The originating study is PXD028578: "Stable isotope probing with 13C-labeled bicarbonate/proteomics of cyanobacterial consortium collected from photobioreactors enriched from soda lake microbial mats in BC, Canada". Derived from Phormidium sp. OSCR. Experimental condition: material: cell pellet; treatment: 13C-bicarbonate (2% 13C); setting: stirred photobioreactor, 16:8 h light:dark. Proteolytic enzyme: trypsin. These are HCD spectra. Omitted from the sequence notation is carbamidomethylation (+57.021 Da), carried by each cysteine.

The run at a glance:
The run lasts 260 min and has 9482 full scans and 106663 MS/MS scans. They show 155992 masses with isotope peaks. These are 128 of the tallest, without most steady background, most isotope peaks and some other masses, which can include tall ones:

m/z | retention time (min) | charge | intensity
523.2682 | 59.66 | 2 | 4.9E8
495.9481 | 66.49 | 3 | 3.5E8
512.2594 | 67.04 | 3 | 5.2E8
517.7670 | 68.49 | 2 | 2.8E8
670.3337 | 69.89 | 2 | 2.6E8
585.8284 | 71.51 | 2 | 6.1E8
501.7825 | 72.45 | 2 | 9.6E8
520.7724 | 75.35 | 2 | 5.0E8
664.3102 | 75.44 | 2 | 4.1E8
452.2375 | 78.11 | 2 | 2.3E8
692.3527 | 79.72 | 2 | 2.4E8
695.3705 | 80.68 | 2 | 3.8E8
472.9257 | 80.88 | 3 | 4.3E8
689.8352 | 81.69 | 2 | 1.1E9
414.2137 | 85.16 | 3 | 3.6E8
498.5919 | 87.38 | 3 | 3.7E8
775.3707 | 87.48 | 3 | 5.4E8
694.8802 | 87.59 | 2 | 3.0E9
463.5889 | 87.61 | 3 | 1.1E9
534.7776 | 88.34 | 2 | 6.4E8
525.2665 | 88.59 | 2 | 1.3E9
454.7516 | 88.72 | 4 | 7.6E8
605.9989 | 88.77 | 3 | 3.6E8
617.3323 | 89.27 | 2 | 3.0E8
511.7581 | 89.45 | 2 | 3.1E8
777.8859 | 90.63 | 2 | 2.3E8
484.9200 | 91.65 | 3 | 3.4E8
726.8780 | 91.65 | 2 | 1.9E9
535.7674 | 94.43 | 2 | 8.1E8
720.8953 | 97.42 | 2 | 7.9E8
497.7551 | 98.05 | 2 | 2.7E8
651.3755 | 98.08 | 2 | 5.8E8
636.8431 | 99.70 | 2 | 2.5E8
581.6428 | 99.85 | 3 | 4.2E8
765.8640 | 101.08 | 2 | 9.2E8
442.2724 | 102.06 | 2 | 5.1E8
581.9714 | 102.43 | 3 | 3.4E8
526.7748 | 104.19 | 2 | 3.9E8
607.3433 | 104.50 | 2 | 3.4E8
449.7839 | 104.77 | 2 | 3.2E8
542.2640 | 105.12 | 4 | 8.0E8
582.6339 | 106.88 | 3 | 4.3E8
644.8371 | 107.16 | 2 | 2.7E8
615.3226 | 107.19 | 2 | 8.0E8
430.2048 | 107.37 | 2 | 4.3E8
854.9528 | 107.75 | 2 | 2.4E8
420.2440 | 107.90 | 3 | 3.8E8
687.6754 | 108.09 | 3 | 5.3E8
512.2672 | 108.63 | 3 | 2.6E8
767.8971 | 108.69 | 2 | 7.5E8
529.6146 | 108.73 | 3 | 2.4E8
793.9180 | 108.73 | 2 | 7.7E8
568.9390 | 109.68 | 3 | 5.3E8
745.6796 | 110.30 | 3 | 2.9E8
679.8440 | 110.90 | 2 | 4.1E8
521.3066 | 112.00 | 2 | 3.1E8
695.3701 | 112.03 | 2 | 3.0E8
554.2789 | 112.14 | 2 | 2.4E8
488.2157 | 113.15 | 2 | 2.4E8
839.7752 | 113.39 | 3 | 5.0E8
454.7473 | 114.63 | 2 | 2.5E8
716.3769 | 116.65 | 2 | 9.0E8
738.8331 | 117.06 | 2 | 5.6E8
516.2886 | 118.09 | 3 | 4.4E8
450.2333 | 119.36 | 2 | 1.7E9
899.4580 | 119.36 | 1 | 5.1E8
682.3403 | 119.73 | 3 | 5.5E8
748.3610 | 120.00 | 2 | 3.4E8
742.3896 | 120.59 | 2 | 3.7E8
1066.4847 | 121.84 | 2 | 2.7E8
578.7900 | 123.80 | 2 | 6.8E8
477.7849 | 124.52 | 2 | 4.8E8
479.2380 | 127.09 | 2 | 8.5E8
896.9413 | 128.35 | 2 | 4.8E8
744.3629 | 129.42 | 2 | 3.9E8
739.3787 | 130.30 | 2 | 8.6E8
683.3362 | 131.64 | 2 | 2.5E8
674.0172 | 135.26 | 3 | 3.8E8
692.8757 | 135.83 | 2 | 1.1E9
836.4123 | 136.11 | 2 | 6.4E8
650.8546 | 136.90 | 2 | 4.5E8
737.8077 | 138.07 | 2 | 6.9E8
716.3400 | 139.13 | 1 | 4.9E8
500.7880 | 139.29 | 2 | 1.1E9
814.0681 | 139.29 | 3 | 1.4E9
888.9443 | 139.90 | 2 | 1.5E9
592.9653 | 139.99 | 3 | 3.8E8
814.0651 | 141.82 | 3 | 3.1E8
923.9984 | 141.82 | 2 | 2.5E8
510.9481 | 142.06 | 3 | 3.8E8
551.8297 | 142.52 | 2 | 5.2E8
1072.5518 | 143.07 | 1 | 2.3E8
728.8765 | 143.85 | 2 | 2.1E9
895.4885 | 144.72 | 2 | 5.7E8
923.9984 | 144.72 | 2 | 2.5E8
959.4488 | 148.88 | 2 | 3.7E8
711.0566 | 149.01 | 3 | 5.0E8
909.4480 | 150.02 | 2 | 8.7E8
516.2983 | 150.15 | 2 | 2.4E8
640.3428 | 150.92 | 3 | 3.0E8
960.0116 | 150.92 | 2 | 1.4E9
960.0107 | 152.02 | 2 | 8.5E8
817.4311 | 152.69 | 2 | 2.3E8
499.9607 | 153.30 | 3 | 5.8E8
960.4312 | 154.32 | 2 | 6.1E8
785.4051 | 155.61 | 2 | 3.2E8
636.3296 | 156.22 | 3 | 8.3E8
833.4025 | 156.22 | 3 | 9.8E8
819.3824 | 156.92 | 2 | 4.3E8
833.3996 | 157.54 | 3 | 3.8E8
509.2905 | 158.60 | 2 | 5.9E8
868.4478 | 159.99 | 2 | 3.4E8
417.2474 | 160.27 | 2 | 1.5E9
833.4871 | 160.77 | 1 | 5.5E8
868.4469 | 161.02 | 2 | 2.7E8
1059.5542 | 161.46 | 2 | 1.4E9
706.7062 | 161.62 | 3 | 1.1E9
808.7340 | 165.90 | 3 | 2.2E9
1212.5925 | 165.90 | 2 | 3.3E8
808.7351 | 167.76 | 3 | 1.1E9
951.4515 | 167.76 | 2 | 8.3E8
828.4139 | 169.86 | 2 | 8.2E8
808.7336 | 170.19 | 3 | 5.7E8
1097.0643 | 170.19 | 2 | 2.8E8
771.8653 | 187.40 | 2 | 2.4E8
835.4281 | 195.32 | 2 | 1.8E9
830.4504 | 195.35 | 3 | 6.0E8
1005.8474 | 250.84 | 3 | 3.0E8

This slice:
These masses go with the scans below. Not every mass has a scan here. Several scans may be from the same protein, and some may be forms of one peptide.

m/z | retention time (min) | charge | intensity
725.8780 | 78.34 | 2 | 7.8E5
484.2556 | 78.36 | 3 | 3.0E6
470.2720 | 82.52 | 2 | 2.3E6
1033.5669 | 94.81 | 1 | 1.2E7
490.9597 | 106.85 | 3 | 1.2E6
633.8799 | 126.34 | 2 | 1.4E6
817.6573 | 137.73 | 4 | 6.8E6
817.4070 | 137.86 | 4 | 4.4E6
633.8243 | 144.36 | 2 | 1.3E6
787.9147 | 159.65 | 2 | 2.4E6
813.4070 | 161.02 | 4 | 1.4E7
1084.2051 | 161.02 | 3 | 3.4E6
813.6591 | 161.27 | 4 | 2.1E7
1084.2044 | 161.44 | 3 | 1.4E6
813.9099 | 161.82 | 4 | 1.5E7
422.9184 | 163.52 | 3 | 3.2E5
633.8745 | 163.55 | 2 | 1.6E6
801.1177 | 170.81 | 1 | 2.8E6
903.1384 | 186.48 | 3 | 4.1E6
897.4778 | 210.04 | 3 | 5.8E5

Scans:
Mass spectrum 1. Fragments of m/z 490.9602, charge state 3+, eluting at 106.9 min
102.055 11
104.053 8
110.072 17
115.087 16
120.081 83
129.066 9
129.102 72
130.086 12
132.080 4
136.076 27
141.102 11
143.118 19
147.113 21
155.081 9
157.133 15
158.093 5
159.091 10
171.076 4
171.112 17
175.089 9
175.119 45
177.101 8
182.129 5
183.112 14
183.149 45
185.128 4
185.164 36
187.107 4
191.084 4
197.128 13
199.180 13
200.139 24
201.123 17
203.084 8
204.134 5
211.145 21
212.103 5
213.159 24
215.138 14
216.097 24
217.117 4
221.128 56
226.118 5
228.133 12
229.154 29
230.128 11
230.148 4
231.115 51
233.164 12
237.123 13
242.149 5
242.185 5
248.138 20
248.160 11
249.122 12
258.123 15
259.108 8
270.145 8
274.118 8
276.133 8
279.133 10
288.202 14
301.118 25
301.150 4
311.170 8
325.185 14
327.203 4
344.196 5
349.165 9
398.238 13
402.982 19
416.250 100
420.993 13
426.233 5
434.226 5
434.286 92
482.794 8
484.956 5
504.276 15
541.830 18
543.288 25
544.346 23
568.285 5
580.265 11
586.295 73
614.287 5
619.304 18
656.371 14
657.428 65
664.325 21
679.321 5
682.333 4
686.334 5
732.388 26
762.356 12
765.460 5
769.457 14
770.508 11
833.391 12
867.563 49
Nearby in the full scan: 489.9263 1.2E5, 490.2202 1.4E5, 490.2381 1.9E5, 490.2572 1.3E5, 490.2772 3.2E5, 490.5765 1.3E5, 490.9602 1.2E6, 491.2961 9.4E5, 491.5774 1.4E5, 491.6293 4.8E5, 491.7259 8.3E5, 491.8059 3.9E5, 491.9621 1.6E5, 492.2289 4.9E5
Annotation: imm F 120.081, y1-H2O 129.102, y1-NH3 130.086, y1 147.113, y2-H2O 230.148, a2 248.138, y2 248.160, b2-H2O 258.123, b2-NH3 259.108, int(PAT) 270.145, b2 276.133, int(NPI) 325.185, y4-H2O 398.238, y4 416.250, int(ITNP) 426.233, y8²⁺ 434.286, y9-NH3²⁺ 482.794, precursor-H2O³⁺ 484.956, y10²⁺ 541.830, y5 544.346, b5-H2O 586.295, y6 657.428, y7 770.508, y8 867.563
ID: QFITNPIIKPATK - 0.99

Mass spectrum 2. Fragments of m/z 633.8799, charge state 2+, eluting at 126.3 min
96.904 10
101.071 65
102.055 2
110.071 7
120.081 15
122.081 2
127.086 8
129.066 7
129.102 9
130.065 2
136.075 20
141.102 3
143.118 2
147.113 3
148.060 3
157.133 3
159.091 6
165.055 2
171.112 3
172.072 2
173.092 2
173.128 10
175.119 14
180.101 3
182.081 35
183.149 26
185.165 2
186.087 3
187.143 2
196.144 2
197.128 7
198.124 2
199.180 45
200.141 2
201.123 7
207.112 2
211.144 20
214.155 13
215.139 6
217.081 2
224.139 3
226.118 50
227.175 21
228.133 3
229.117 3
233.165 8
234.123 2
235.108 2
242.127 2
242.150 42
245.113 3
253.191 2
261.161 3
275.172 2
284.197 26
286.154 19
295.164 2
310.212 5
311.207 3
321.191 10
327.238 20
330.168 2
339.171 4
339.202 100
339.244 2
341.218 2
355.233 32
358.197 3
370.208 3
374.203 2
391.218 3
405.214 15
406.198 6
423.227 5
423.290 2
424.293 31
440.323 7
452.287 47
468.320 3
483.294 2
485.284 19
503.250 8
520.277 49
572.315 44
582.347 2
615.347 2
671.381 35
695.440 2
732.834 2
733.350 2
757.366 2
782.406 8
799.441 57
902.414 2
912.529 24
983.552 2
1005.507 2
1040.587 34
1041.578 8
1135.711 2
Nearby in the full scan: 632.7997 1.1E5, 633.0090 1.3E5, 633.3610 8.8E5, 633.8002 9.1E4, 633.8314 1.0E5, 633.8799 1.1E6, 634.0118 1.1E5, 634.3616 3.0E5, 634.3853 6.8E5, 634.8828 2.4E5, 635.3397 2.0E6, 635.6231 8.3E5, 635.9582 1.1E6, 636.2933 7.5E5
Annotation: imm Q 101.071, y1 175.119, a2 199.180, b2 227.175, int(LGA) 242.150, b3 284.197, a4 327.238, int(IQV) 341.218, b4 355.233, int(GAIQ) 370.208, y7-H2O²⁺ 391.218, a5 440.323, b5 468.320, y4 485.284, y5 572.315, y6 671.381, b7 695.440, y7-NH3 782.406, y7 799.441, y8 912.529, y9 983.552, y10 1040.587
ID: LLGAIQVSPVNR - 0.99

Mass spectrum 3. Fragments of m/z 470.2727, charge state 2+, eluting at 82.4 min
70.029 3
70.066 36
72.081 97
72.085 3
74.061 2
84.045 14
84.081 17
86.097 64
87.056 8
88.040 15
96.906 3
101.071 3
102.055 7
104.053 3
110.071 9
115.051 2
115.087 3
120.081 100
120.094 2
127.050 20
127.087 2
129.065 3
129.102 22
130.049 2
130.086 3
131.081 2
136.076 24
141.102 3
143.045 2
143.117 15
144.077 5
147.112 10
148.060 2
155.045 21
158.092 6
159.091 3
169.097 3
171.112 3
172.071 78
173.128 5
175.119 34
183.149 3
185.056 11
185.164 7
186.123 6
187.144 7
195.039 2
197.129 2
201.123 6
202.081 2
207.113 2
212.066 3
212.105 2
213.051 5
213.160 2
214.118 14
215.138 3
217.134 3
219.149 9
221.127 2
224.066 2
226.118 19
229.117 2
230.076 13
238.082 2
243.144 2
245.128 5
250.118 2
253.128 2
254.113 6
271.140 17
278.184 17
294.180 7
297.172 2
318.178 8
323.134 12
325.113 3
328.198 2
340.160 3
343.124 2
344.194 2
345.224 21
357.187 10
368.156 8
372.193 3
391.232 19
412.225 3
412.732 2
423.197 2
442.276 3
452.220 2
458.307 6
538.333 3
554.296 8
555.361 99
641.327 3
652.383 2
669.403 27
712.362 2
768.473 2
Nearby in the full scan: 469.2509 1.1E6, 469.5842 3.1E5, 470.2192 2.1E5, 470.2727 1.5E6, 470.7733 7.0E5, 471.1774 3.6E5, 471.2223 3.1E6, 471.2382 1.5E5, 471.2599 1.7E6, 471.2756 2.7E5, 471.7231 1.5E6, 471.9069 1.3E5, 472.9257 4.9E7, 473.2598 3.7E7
Annotation: imm P 70.066, imm V 72.081, imm L/I 86.097, imm N 87.056, int(IG-CO) 143.117, a2 144.077, b2-NH3 155.045, y1-NH3 158.092, int(IG) 171.112, b2 172.071, y1 175.119, int(NV-CO) 186.123, int(NP) 212.105, int(NV) 214.118, a3 243.144, b3-H2O 253.128, b3-NH3 254.113, b3 271.140, y5²⁺ 278.184, y3-NH3 328.198, y3 345.224, b4-NH3 368.156, y4 458.307, y5-NH3 538.333, y5 555.361, y6-NH3 652.383, y6 669.403, y7 768.473
ID: GNVNPIGIR - 0.99
Likely interfering peptide: DNASYPFK, 2+, precursor 471.22. Ions: y1 147.112, b2 230.076, y2 294.180, y3 391.232, y4 554.296, y5 641.327, y6 712.362

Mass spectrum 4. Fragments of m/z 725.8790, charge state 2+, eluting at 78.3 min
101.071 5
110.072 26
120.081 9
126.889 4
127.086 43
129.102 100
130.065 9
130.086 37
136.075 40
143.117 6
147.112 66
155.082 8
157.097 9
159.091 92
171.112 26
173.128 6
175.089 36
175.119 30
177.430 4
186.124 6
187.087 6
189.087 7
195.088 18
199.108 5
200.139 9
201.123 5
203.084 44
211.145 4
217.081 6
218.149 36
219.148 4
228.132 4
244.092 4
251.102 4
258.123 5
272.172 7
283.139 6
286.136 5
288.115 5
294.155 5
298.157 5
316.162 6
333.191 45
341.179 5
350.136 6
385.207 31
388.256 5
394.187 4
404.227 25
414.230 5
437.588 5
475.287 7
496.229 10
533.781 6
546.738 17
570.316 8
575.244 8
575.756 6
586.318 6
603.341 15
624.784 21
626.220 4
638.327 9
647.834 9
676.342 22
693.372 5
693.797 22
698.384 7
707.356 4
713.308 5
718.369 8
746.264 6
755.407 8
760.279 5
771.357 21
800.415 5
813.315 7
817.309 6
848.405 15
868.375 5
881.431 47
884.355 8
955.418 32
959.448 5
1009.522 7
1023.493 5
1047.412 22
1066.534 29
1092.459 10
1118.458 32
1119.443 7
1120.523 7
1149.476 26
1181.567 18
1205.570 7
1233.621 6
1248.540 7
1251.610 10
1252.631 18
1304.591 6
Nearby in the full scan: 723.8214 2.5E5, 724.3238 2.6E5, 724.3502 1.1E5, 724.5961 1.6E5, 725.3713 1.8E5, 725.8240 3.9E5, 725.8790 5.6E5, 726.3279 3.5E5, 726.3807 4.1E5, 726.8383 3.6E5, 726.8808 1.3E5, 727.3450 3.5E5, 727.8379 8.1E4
Annotation: imm Q 101.071, a2 129.102, y1-NH3 130.086, imm Y 136.075, y1 147.112, b2 157.097, y2-H2O 200.139, y2-NH3 201.123, y2 218.149, b4 385.207, y4 388.256, int(LDGK) 414.230, y5 475.287, y10²⁺ 533.781, b6 570.316, y6-NH3 586.318, y6 603.341, y12²⁺ 647.834, y13²⁺ 676.342, y7 718.369, b8 848.405, y8 881.431, b9-NH3 959.448, y9 1009.522, y10 1066.534, b11 1120.523, y11 1181.567, b12 1233.621
ID: VGLDGKYDQSGLAK - 0.99
Likely interfering peptide: AMVGHSDDAYAWK, 2+, precursor 725.82. Ions: b2 203.084, y2 333.191, y3 404.227, b5 496.229, y5 638.327, b8 813.315, y7 868.375, b9 884.355, y8 955.418, b10 1047.412, b11 1118.458

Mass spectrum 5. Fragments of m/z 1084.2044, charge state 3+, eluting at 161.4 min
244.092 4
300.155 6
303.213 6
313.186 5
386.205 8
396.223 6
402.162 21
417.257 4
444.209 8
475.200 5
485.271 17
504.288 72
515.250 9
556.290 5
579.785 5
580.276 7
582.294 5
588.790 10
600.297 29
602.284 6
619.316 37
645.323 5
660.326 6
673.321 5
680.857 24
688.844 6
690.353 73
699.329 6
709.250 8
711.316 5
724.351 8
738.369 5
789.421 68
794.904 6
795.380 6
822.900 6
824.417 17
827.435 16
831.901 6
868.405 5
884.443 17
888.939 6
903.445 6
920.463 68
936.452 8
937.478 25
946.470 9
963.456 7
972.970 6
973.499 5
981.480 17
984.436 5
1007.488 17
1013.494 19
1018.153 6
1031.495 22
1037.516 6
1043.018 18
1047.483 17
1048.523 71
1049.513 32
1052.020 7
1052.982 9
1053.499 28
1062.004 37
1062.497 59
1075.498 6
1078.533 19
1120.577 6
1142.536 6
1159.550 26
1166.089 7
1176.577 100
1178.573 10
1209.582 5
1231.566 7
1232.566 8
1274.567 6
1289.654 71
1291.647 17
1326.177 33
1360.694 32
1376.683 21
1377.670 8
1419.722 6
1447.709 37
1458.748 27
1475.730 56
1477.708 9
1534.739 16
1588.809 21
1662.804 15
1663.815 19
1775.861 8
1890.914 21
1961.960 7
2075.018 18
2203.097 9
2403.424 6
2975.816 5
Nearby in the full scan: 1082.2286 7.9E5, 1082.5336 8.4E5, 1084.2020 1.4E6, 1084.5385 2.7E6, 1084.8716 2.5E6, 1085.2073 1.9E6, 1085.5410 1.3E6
Annotation: int(LDA) 300.155, y2 303.213, int(ALQ) 313.186, y7-H2O²⁺ 386.205, b4-H2O 396.223, int(SQAD) 402.162, y3 417.257, int(SQLD) 444.209, b5 485.271, y4 504.288, b11-H2O²⁺ 579.785, b11-NH3²⁺ 580.276, b6-H2O 582.294, b11²⁺ 588.790, b6 600.297, y5-NH3 602.284, y5 619.316, b12²⁺ 645.323, y6-NH3 673.321, y12²⁺ 680.857, b13²⁺ 688.844, y6 690.353, b14²⁺ 724.351, y13²⁺ 738.369, y7 789.421, y14²⁺ 794.904, b16-H2O²⁺ 822.900, b8 827.435, b16²⁺ 831.901, b9 884.443, y8-NH3 903.445, y8 920.463, b19-NH3²⁺ 972.970, b19²⁺ 981.480, b10 1013.494, y9-NH3 1031.495, y9 1048.523, precursor-NH3³⁺ 1078.533, b11-NH3 1159.550, b22²⁺ 1166.089, b11 1176.577, b12 1289.654, y24²⁺ 1326.177, y12 1360.694, b13 1376.683, a14 1419.722, b14 1447.709, y13 1475.730, b15 1534.739, y14 1588.809, b16 1662.804, b16 iso1 1663.815, b17 1775.861, b18 1890.914, b19 1961.960, b20 2075.018, b21 2203.097
ID: VVSQADARGEYLSASQLDALQQMVADSNKR - 0.99

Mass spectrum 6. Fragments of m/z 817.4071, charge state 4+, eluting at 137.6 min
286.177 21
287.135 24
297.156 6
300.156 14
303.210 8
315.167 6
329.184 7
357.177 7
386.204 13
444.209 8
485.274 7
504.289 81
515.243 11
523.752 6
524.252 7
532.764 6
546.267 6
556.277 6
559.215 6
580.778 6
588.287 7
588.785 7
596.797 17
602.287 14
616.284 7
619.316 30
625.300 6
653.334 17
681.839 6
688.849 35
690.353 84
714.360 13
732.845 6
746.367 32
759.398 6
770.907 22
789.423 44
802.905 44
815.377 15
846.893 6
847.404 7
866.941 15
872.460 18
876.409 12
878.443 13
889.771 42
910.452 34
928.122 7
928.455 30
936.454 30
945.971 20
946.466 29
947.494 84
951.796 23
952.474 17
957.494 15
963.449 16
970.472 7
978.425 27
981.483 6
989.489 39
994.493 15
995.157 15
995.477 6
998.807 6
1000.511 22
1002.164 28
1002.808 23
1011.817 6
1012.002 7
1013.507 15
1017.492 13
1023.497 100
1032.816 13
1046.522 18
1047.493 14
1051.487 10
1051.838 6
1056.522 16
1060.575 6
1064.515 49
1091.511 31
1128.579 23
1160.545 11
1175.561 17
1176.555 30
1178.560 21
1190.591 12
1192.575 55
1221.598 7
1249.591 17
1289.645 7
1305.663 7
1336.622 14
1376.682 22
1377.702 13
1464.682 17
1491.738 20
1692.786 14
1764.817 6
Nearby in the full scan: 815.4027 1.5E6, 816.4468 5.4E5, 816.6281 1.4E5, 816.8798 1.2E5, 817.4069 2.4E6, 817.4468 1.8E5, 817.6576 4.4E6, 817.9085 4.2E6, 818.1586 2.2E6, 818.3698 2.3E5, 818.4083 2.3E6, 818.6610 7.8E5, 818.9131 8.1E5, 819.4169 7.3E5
Compared with scan 5, the neutral mass is about 16.01 Da heavier. The peaks in common include scan 5's b13, b13²⁺, b19²⁺, y2, y4, y5, y6 and y7. Shifted by that mass, divided by the ion's charge: that scan's y8 to 936.454, y9 to 1064.515, y13 to 1491.738, y13²⁺ to 746.367, y14²⁺ to 802.905.
Annotation: b3 286.177, int(SQA) 287.135, int(VSQ-H2O) 297.156, int(LDA) 300.156, y2 303.210, int(VSQ) 315.167, int(SQL) 329.184, int(QLD) 357.177, y7-H2O²⁺ 386.204, int(SQLD) 444.209, b5 485.274, y4 504.289, y9-H2O²⁺ 523.752, y9-NH3²⁺ 524.252, y9²⁺ 532.764, y10-NH3²⁺ 588.287, b11²⁺ 588.785, y10²⁺ 596.797, y5-NH3 602.287, y5 619.316, y11²⁺ 653.334, b13²⁺ 688.849, y6 690.353, y13²⁺ 746.367, y14-CH4SO²⁺ 770.907, y7 789.423, y14²⁺ 802.905, y15²⁺ 866.941, y8-CH4SO 872.460, y24³⁺ 889.771, y16²⁺ 910.452, y25³⁺ 928.122, y8 936.454, b18²⁺ 945.971, b18²⁺ iso1 946.466, y26³⁺ 951.796, y18-CH4SO²⁺ 957.494, b19²⁺ 981.483, y18²⁺ 989.489, y27³⁺ 994.493, b10-H2O 995.477, b10 1013.507, y28³⁺ 1023.497, y9-H2O 1046.522, y9-NH3 1047.493, y29³⁺ 1056.522, y9 1064.515, y10-CH4SO 1128.579, y10-NH3 1175.561, b11 1176.555, y10 1192.575, b12 1289.645, y11 1305.663, b13 1376.682, y13 1491.738
ID: VVSQADARGEYLSASQLDALQQM(ox)VADSNKR - 0.99

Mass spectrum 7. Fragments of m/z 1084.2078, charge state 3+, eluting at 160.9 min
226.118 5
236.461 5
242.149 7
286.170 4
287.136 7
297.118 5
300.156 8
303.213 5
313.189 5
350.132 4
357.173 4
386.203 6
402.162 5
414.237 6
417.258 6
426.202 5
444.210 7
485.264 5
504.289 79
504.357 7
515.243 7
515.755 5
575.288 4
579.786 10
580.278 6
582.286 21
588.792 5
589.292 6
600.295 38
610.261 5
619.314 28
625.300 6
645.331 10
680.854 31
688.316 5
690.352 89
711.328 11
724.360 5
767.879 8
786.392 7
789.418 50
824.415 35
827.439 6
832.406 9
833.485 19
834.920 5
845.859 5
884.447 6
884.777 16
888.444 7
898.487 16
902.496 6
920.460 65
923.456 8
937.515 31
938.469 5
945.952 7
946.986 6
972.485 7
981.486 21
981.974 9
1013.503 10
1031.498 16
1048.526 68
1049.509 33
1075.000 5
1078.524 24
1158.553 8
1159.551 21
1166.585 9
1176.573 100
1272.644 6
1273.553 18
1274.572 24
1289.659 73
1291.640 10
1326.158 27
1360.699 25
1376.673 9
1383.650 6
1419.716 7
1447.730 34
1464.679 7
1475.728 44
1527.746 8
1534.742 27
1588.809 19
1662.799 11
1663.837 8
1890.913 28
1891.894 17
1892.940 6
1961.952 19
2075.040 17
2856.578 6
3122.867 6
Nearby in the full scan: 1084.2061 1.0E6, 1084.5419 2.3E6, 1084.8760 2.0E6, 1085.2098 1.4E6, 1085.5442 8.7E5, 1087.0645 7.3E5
The same precursor as scan 5. The peaks in common include that scan's y7, y8, y9, y12, y12²⁺, y13, y14 and y24²⁺.
Annotation: int(QL) 242.149, int(SQA) 287.136, int(LDA) 300.156, y2 303.213, int(ALQ) 313.189, int(GEY) 350.132, y7-H2O²⁺ 386.203, int(SQAD) 402.162, b4 414.237, y3 417.258, int(SQLD) 444.210, b5 485.264, y4 504.289, y9-H2O²⁺ 515.755, b11-H2O²⁺ 579.786, b11-NH3²⁺ 580.278, b6-H2O 582.286, b11²⁺ 588.792, b11²⁺ iso1 589.292, b6 600.295, y5 619.314, b12²⁺ 645.331, y12²⁺ 680.854, y6 690.352, b14²⁺ 724.360, b15²⁺ 767.879, y14-NH3²⁺ 786.392, y7 789.418, b8 827.439, b9 884.447, b17²⁺ 888.444, y8 920.460, b18²⁺ 945.952, b19-H2O²⁺ 972.485, b19²⁺ 981.486, b10 1013.503, y9-NH3 1031.498, y9 1048.526, precursor-NH3³⁺ 1078.524, b11-H2O 1158.553, b11-NH3 1159.551, b11 1176.573, b12-NH3 1272.644, b12 1289.659, y24²⁺ 1326.158, y12 1360.699, b13 1376.673, y25²⁺ 1383.650, a14 1419.716, b14 1447.730, y13 1475.728, b15 1534.742, y14 1588.809, b16 1662.799, b18 1890.913, b19 1961.952, b20 2075.040
ID: VVSQADARGEYLSASQLDALQQMVADSNKR - 0.99

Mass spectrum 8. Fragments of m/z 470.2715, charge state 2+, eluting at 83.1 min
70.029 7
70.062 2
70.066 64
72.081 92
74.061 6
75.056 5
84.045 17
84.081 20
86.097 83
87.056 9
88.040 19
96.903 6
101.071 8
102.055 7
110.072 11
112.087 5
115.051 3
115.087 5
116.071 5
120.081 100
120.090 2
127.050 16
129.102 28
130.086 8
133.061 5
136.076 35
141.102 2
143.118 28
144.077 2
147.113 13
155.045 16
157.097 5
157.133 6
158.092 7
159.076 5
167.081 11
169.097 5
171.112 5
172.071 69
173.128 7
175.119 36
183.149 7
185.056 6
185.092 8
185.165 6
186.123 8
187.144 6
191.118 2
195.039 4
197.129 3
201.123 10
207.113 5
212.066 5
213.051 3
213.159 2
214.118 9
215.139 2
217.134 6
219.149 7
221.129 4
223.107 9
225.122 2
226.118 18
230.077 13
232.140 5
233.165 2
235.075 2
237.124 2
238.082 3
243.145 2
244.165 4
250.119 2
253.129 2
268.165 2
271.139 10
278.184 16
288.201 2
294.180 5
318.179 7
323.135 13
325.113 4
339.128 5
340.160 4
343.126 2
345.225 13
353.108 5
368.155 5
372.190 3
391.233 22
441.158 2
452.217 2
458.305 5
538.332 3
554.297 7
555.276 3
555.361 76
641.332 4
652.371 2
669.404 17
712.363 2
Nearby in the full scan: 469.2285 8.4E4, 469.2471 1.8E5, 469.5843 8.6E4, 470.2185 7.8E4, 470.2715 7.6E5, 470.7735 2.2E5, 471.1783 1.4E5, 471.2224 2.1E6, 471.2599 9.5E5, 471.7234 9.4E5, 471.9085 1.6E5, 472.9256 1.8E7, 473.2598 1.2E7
Same precursor as scan 3. Shared peaks include scan 3's b2, b3, y1, y3, y4, y5, y5²⁺ and y6.
Annotation: imm P 70.066, imm V 72.081, imm L/I 86.097, imm N 87.056, imm R-NH3 112.087, int(IG-CO) 143.118, a2 144.077, b2-NH3 155.045, y1-NH3 158.092, int(IG) 171.112, b2 172.071, y1 175.119, int(NV-CO) 186.123, int(NV) 214.118, a3 243.145, b3-H2O 253.129, int(PIG) 268.165, b3 271.139, y5²⁺ 278.184, y2 288.201, y3 345.225, b4-NH3 368.155, y4 458.305, y5-NH3 538.332, y5 555.361, y6-NH3 652.371, y6 669.404
ID: GNVNPIGIR - 0.99
Likely interfering peptide: DNASYPFK, 2+, precursor 471.22. Ions: y1 147.113, b2 230.077, y2 294.180, y3 391.233, y4 554.297, y5 641.332, y6 712.363

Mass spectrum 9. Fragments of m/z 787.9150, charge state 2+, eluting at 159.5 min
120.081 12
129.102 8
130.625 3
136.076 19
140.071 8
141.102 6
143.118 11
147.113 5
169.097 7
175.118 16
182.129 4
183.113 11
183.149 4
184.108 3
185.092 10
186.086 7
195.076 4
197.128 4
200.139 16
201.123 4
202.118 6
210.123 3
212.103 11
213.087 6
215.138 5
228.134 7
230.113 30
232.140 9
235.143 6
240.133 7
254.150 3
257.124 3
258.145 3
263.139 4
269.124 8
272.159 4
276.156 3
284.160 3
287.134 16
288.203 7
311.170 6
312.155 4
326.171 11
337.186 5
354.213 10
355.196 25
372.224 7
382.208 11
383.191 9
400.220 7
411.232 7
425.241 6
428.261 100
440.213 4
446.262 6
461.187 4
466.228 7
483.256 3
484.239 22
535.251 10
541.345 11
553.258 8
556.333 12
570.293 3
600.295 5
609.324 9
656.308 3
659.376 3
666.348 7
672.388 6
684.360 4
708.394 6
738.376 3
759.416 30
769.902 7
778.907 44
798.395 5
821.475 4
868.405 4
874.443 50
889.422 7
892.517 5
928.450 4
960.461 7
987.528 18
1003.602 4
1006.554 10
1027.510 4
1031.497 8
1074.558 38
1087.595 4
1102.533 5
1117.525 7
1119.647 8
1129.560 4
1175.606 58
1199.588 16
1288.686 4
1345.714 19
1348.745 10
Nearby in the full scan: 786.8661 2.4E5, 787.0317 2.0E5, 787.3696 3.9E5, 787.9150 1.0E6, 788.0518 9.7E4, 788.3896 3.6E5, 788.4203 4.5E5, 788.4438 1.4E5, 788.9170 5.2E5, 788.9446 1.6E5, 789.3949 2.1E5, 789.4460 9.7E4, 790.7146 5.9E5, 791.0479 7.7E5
Annotation: y1 175.118, int(SI-H2O) 183.113, int(PV) 197.128, int(SI) 201.123, a2 202.118, b2-H2O 212.103, b2-NH3 213.087, int(IT) 215.138, b2 230.113, y2 232.140, int(PVG) 254.150, b3-H2O 269.124, int(TGI) 272.159, b3 287.134, a4 372.224, b4-H2O 382.208, b4-NH3 383.191, b4 400.220, y4-NH3 411.232, y4 428.261, b5-H2O 483.256, b5-NH3 484.239, y5 541.345, b7-NH3 684.360, y7 759.416, precursor-H2O²⁺ 778.907, b8-H2O 798.395, y8 874.443, y9 987.528, y10 1074.558, b11-H2O 1129.560, y11 1175.606, y12 1288.686, y13 1345.714
ID: QTGITSIDAM(ox)IPVGR - 0.99

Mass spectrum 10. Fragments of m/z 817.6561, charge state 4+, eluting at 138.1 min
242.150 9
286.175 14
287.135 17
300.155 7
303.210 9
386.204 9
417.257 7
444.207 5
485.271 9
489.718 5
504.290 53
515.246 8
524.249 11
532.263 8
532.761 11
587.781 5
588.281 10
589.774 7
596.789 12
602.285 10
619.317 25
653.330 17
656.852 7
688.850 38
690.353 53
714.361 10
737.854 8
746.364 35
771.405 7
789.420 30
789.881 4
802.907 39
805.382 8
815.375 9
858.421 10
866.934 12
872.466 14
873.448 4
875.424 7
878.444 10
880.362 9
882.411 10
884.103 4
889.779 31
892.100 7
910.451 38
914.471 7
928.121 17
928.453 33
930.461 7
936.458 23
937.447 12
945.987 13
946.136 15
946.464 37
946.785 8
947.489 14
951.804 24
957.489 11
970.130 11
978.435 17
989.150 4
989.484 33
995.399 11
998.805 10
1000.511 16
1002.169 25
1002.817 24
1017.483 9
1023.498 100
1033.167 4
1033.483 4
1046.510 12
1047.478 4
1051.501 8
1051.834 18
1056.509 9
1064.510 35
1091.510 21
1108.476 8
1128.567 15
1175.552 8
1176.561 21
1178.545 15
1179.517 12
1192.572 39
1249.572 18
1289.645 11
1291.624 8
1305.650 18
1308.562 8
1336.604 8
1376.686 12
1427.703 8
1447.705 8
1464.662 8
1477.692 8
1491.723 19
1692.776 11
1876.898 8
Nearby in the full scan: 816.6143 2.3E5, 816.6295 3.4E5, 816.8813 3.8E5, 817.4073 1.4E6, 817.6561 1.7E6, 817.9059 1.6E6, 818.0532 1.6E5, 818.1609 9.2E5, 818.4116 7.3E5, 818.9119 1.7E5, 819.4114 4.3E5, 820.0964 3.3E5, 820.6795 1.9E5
Annotation: int(QL) 242.150, b3 286.175, int(SQA) 287.135, int(LDA) 300.155, y2 303.210, y7-H2O²⁺ 386.204, y3 417.257, int(SQLD) 444.207, b5 485.271, y4 504.290, y9-NH3²⁺ 524.249, y9²⁺ 532.761, y10-H2O²⁺ 587.781, y10-NH3²⁺ 588.281, y10²⁺ 596.789, y5-NH3 602.285, y5 619.317, y11²⁺ 653.330, b13²⁺ 688.850, y6 690.353, y13-CH4SO²⁺ 714.361, y13-NH3²⁺ 737.854, y13²⁺ 746.364, y7-H2O 771.405, y7 789.420, y14²⁺ 802.907, y15-NH3²⁺ 858.421, y15²⁺ 866.934, y24³⁺ 889.779, y16²⁺ 910.451, y25³⁺ 928.121, y25³⁺ iso1 928.453, y8 936.458, b18-NH3²⁺ 937.447, y26³⁺ 951.804, y18-CH4SO²⁺ 957.489, y18²⁺ 989.484, y9-CH4SO 1000.511, y28³⁺ 1023.498, y9-H2O 1046.510, y9-NH3 1047.478, y29³⁺ 1056.509, y9 1064.510, y10-CH4SO 1128.567, y10-NH3 1175.552, b11 1176.561, y10 1192.572, b12 1289.645, y11 1305.650, b13 1376.686, b14 1447.705, y13 1491.723
ID: VVSQADARGEYLSASQLDALQQM(ox)VADSNKR at M+1 - 0.90

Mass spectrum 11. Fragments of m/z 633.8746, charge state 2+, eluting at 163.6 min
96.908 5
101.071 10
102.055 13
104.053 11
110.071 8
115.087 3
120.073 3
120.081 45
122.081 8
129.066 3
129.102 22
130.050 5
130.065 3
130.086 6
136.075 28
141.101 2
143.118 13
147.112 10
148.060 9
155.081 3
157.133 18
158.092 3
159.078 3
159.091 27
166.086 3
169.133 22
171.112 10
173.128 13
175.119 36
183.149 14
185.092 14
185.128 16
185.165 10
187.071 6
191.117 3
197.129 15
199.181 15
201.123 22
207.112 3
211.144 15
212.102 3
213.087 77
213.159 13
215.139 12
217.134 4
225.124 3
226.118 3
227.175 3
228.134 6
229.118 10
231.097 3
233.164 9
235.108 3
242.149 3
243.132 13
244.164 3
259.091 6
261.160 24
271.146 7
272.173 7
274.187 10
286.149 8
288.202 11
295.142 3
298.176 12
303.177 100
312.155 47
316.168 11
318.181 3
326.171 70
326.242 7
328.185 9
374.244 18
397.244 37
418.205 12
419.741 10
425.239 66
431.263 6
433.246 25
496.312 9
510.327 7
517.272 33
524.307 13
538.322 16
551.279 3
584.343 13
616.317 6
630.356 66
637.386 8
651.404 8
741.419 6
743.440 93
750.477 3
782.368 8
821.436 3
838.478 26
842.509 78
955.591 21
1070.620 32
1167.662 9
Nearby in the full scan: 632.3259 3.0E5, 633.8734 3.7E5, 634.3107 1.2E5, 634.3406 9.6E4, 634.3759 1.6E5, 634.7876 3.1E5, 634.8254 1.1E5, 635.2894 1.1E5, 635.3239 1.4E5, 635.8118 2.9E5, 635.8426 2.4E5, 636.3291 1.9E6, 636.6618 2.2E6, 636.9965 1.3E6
Annotation: imm Q 101.071, y1-NH3 158.092, a2 169.133, y1 175.119, int(PD-CO) 185.092, int(IV-CO) 185.165, b2 197.129, int(IL-CO) 199.181, int(DI-CO) 201.123, int(PD) 213.087, int(IV) 213.159, int(IL) 227.175, int(DI) 229.118, y2-NH3 286.149, y2 303.177, b3 312.155, int(PDI) 326.171, int(IVI) 326.242, int(DIV) 328.185, a4 397.244, y3 418.205, b4 425.239, a5 496.312, y4 517.272, b5 524.307, int(PDIVI) 538.322, y10²⁺ 584.343, y5 630.356, b6 637.386, int(PDIVIL) 651.404, y6 743.440, b7 750.477, y7 842.509, y8 955.591, y9 1070.620, y10 1167.662
ID: VPDIVILVDQR - 0.99

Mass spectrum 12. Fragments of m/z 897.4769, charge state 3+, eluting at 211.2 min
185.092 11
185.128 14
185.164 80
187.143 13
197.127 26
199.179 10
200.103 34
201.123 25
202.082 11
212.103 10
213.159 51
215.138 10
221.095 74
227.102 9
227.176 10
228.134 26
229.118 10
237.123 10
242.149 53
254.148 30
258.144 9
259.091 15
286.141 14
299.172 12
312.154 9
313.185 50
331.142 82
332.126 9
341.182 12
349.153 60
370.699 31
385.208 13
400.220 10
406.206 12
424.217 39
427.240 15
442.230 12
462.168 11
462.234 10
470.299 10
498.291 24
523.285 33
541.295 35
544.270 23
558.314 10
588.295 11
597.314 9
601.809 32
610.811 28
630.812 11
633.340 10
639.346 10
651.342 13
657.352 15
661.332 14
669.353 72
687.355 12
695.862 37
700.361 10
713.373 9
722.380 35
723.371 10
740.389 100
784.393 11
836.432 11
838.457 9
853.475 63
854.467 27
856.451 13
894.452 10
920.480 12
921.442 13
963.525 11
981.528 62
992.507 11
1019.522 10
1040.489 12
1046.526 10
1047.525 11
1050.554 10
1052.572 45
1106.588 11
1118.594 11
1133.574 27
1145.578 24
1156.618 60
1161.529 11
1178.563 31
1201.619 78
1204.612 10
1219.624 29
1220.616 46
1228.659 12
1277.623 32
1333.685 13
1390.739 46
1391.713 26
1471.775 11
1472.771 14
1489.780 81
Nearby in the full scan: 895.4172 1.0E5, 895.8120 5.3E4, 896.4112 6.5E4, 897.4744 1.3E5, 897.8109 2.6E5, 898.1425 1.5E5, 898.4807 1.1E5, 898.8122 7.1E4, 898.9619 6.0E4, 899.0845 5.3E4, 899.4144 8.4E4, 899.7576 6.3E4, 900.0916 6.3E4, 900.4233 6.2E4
Annotation: no ion series assigned
ID: no confident match

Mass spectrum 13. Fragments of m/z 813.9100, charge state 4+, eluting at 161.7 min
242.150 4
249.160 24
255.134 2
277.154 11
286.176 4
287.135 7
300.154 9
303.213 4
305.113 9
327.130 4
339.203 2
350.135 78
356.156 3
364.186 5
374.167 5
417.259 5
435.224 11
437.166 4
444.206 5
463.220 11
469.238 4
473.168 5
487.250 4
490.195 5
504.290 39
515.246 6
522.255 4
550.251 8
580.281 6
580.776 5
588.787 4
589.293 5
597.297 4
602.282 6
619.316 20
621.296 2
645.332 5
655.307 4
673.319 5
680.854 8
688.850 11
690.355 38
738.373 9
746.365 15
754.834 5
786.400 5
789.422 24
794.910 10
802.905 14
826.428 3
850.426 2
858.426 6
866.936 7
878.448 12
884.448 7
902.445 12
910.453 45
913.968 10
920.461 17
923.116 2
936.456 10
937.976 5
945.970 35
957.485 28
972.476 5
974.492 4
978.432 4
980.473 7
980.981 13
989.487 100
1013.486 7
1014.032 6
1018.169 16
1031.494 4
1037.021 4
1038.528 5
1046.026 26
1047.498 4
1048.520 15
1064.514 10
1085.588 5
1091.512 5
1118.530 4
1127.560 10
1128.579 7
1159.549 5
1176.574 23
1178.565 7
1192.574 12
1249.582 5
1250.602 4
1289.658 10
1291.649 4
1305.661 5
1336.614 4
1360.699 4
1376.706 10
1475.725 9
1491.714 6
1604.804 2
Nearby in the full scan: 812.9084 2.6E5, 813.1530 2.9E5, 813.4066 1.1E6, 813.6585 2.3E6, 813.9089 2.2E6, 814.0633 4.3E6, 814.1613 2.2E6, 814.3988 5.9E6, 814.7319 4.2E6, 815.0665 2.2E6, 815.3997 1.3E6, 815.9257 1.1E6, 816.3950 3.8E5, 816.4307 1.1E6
Annotation: b3 286.176, int(SQA) 287.135, int(LDA) 300.154, y2 303.213, int(GEY) 350.135, int(YLS) 364.186, int(SASQ) 374.167, y3 417.259, int(YLSA) 435.224, int(SQLD) 444.206, int(GEYL) 463.220, y4 504.290, b11-NH3²⁺ 580.281, b11²⁺ 588.787, b11²⁺ iso1 589.293, y5-NH3 602.282, y5 619.316, b12²⁺ 645.332, y6-NH3 673.319, y12²⁺ 680.854, b13²⁺ 688.850, y6 690.355, y13²⁺ 738.373, y14-NH3²⁺ 786.400, y7 789.422, y14²⁺ 794.910, y15-NH3²⁺ 850.426, b9 884.448, y16²⁺ 902.445, y8 920.461, y17²⁺ 937.976, b18²⁺ 945.970, b19-H2O²⁺ 972.476, b10 1013.486, y28³⁺ 1018.169, y9-NH3 1031.494, y9 1048.520, b11-NH3 1159.549, b11 1176.574, b12 1289.658, y12 1360.699, b13 1376.706, y13 1475.725
ID: VVSQADARGEYLSASQLDALQQMVADSNKR at M+2 - 0.99

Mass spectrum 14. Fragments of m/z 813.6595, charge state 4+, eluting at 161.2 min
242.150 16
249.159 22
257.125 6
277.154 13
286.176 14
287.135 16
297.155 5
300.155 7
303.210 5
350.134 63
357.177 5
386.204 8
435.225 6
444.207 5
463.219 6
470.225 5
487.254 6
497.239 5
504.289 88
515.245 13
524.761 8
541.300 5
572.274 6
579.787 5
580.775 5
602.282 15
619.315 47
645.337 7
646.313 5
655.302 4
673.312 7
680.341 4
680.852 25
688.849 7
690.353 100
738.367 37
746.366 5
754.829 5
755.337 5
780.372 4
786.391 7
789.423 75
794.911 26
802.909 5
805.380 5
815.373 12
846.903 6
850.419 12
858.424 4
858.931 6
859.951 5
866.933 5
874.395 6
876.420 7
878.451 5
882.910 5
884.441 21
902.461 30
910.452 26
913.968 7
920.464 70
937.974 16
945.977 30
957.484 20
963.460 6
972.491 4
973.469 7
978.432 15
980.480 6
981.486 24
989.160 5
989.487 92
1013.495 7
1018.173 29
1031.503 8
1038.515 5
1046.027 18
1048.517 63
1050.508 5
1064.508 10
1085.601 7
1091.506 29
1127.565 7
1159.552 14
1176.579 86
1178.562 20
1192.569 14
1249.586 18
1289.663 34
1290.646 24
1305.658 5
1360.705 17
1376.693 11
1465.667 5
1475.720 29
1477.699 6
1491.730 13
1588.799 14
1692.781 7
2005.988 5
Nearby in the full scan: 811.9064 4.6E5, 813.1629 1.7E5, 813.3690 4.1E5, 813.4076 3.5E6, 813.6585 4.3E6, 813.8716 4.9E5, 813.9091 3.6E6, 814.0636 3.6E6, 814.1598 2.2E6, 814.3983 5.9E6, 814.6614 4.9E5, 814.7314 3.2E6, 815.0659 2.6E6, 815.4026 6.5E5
Annotation: int(QL) 242.150, int(YL-CO) 249.159, int(QQ) 257.125, int(YL) 277.154, b3 286.176, int(SQA) 287.135, int(LDA) 300.155, y2 303.210, int(GEY) 350.134, int(QLD) 357.177, y7-H2O²⁺ 386.204, int(YLSA) 435.225, int(SQLD) 444.207, int(GEYL) 463.219, y4-NH3 487.254, y4 504.289, y9²⁺ 524.761, b11-H2O²⁺ 579.787, y5-NH3 602.282, y5 619.315, b12²⁺ 645.337, b13-NH3²⁺ 680.341, y12²⁺ 680.852, b13²⁺ 688.849, y6 690.353, y13²⁺ 738.367, y14-NH3²⁺ 786.391, y7 789.423, y14²⁺ 794.911, y15-NH3²⁺ 850.419, y15²⁺ 858.931, y24³⁺ 884.441, y16²⁺ 902.461, y8 920.464, y17²⁺ 937.974, b18²⁺ 945.977, b19-H2O²⁺ 972.491, b19²⁺ 981.486, y27³⁺ 989.160, y27³⁺ iso1 989.487, b10 1013.495, y28³⁺ 1018.173, y9-NH3 1031.503, y9 1048.517, b11-NH3 1159.552, b11 1176.579, b12 1289.663, y23²⁺ 1290.646, y12 1360.705, b13 1376.693, y13 1475.720, y14 1588.799
ID: VVSQADARGEYLSASQLDALQQMVADSNKR at M+1 - 0.99

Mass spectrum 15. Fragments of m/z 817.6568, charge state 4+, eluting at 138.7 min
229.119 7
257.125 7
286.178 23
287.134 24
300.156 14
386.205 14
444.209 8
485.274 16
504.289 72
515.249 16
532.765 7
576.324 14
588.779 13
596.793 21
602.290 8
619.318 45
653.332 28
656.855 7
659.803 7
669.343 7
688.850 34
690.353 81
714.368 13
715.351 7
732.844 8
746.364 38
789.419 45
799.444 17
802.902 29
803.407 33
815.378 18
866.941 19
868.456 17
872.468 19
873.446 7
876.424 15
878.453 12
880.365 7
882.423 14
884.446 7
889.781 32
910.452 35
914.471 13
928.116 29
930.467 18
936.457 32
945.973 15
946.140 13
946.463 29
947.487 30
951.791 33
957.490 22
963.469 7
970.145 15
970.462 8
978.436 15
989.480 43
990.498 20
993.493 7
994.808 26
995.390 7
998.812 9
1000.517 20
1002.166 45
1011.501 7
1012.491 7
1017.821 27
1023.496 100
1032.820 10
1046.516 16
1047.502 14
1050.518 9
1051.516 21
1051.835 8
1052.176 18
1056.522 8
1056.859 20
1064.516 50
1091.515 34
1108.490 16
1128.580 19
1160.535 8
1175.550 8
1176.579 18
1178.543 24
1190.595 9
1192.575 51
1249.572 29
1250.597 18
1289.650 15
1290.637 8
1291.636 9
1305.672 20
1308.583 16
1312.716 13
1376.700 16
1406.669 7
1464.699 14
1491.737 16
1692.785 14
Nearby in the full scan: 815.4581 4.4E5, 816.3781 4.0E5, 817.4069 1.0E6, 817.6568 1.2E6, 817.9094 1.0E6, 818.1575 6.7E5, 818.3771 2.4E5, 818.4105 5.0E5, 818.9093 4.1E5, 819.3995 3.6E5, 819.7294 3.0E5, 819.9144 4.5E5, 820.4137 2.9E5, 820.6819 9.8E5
Annotation: int(LD) 229.119, int(QQ) 257.125, b3 286.178, int(SQA) 287.134, int(LDA) 300.156, y7-H2O²⁺ 386.205, int(SQLD) 444.209, b5 485.274, y4 504.289, y9²⁺ 532.765, b11²⁺ 588.779, y10²⁺ 596.793, y5-NH3 602.290, y5 619.318, y11²⁺ 653.332, b13²⁺ 688.850, y6 690.353, y13-CH4SO²⁺ 714.368, b14-H2O²⁺ 715.351, y13²⁺ 746.364, y7 789.419, y14²⁺ 802.902, y14²⁺ iso1 803.407, y15²⁺ 866.941, y16-CH4SO²⁺ 878.453, b9 884.446, y24³⁺ 889.781, y16²⁺ 910.452, y25³⁺ 928.116, y8 936.457, b18²⁺ 945.973, y26³⁺ 951.791, y18-CH4SO²⁺ 957.490, y18²⁺ 989.480, y9-CH4SO 1000.517, y28³⁺ 1023.496, y9-H2O 1046.516, y9-NH3 1047.502, y29³⁺ 1056.522, y29³⁺ iso1 1056.859, y9 1064.516, y10-CH4SO 1128.580, y10-NH3 1175.550, b11 1176.579, y10 1192.575, b12 1289.650, y11 1305.672, b13 1376.700, y13 1491.737
ID: VVSQADARGEYLSASQLDALQQM(ox)VADSNKR at M+1 - 0.90

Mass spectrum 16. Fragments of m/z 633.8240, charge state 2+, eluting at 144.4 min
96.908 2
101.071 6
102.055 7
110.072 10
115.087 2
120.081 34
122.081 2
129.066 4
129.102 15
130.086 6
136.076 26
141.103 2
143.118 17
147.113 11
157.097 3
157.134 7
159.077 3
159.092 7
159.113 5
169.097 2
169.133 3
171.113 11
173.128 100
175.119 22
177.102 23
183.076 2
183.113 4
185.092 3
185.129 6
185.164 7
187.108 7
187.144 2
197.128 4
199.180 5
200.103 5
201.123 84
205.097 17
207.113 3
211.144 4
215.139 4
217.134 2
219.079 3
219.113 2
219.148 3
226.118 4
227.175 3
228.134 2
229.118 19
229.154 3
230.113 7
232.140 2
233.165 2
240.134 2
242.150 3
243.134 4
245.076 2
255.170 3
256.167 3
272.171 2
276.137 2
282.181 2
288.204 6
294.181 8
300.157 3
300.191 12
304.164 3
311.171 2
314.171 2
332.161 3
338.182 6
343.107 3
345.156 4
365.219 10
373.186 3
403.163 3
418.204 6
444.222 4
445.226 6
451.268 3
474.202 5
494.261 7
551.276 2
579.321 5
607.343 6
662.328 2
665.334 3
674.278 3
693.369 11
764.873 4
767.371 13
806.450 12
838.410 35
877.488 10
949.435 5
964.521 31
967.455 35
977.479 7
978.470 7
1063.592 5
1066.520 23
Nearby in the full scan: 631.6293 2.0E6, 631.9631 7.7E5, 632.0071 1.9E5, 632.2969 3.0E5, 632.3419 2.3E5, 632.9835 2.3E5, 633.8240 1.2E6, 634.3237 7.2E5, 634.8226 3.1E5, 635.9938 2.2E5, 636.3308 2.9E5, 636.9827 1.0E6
Annotation: imm E 102.055, imm F 120.081, y1-H2O 129.102, y1-NH3 130.086, y1 147.113, a2 173.128, b2-H2O 183.113, b2 201.123, int(LE-CO) 215.139, int(AF) 219.113, int(VE) 229.118, int(LE) 243.134, b3-H2O 282.181, y2 294.181, int(VEA) 300.157, b3 300.191, int(LEA) 314.171, int(ACL) 345.156, y3 365.219, int(CLE) 403.163, int(EACL) 474.202, y4 494.261, y5 607.343, y6 767.371, y7 838.410, y8 967.455, y9 1066.520
ID: SLVEACLEAFK - 0.99
Likely interfering peptide: GFVSALNQIYR, 2+, precursor 634.34. Ions: y1 175.119, b2 205.097, b3 304.164, y2 338.182, y3 451.268, y4 579.321, y5 693.369, y6 806.450, y7 877.488, y8 964.521, y9 1063.592

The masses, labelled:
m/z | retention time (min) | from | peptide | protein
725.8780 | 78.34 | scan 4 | VGLDGKYDQSGLAK | -
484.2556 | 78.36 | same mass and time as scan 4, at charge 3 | VGLDGKYDQSGLAK | -
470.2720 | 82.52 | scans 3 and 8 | GNVNPIGIR | UDP-glucuronate decarboxylase (A0A1U7J125)
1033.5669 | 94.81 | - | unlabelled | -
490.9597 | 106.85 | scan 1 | QFITNPIIKPATK | -
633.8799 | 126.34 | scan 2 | LLGAIQVSPVNR | -
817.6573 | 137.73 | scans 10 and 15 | VVSQADARGEYLSASQLDALQQM(ox)VADSNKR at M+1 | -
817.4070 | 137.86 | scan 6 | VVSQADARGEYLSASQLDALQQM(ox)VADSNKR | -
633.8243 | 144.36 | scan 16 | SLVEACLEAFK | purL
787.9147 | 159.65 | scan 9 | QTGITSIDAM(ox)IPVGR | -
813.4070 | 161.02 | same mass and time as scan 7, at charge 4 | VVSQADARGEYLSASQLDALQQMVADSNKR | -
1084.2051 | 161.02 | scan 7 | VVSQADARGEYLSASQLDALQQMVADSNKR | -
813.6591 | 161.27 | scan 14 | VVSQADARGEYLSASQLDALQQMVADSNKR at M+1 | -
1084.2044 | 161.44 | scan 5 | VVSQADARGEYLSASQLDALQQMVADSNKR | -
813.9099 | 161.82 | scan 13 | VVSQADARGEYLSASQLDALQQMVADSNKR at M+2 | -
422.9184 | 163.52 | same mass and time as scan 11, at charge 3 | VPDIVILVDQR | -
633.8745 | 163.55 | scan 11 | VPDIVILVDQR | -
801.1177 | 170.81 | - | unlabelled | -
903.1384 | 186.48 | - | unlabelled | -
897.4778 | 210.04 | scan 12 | unlabelled | -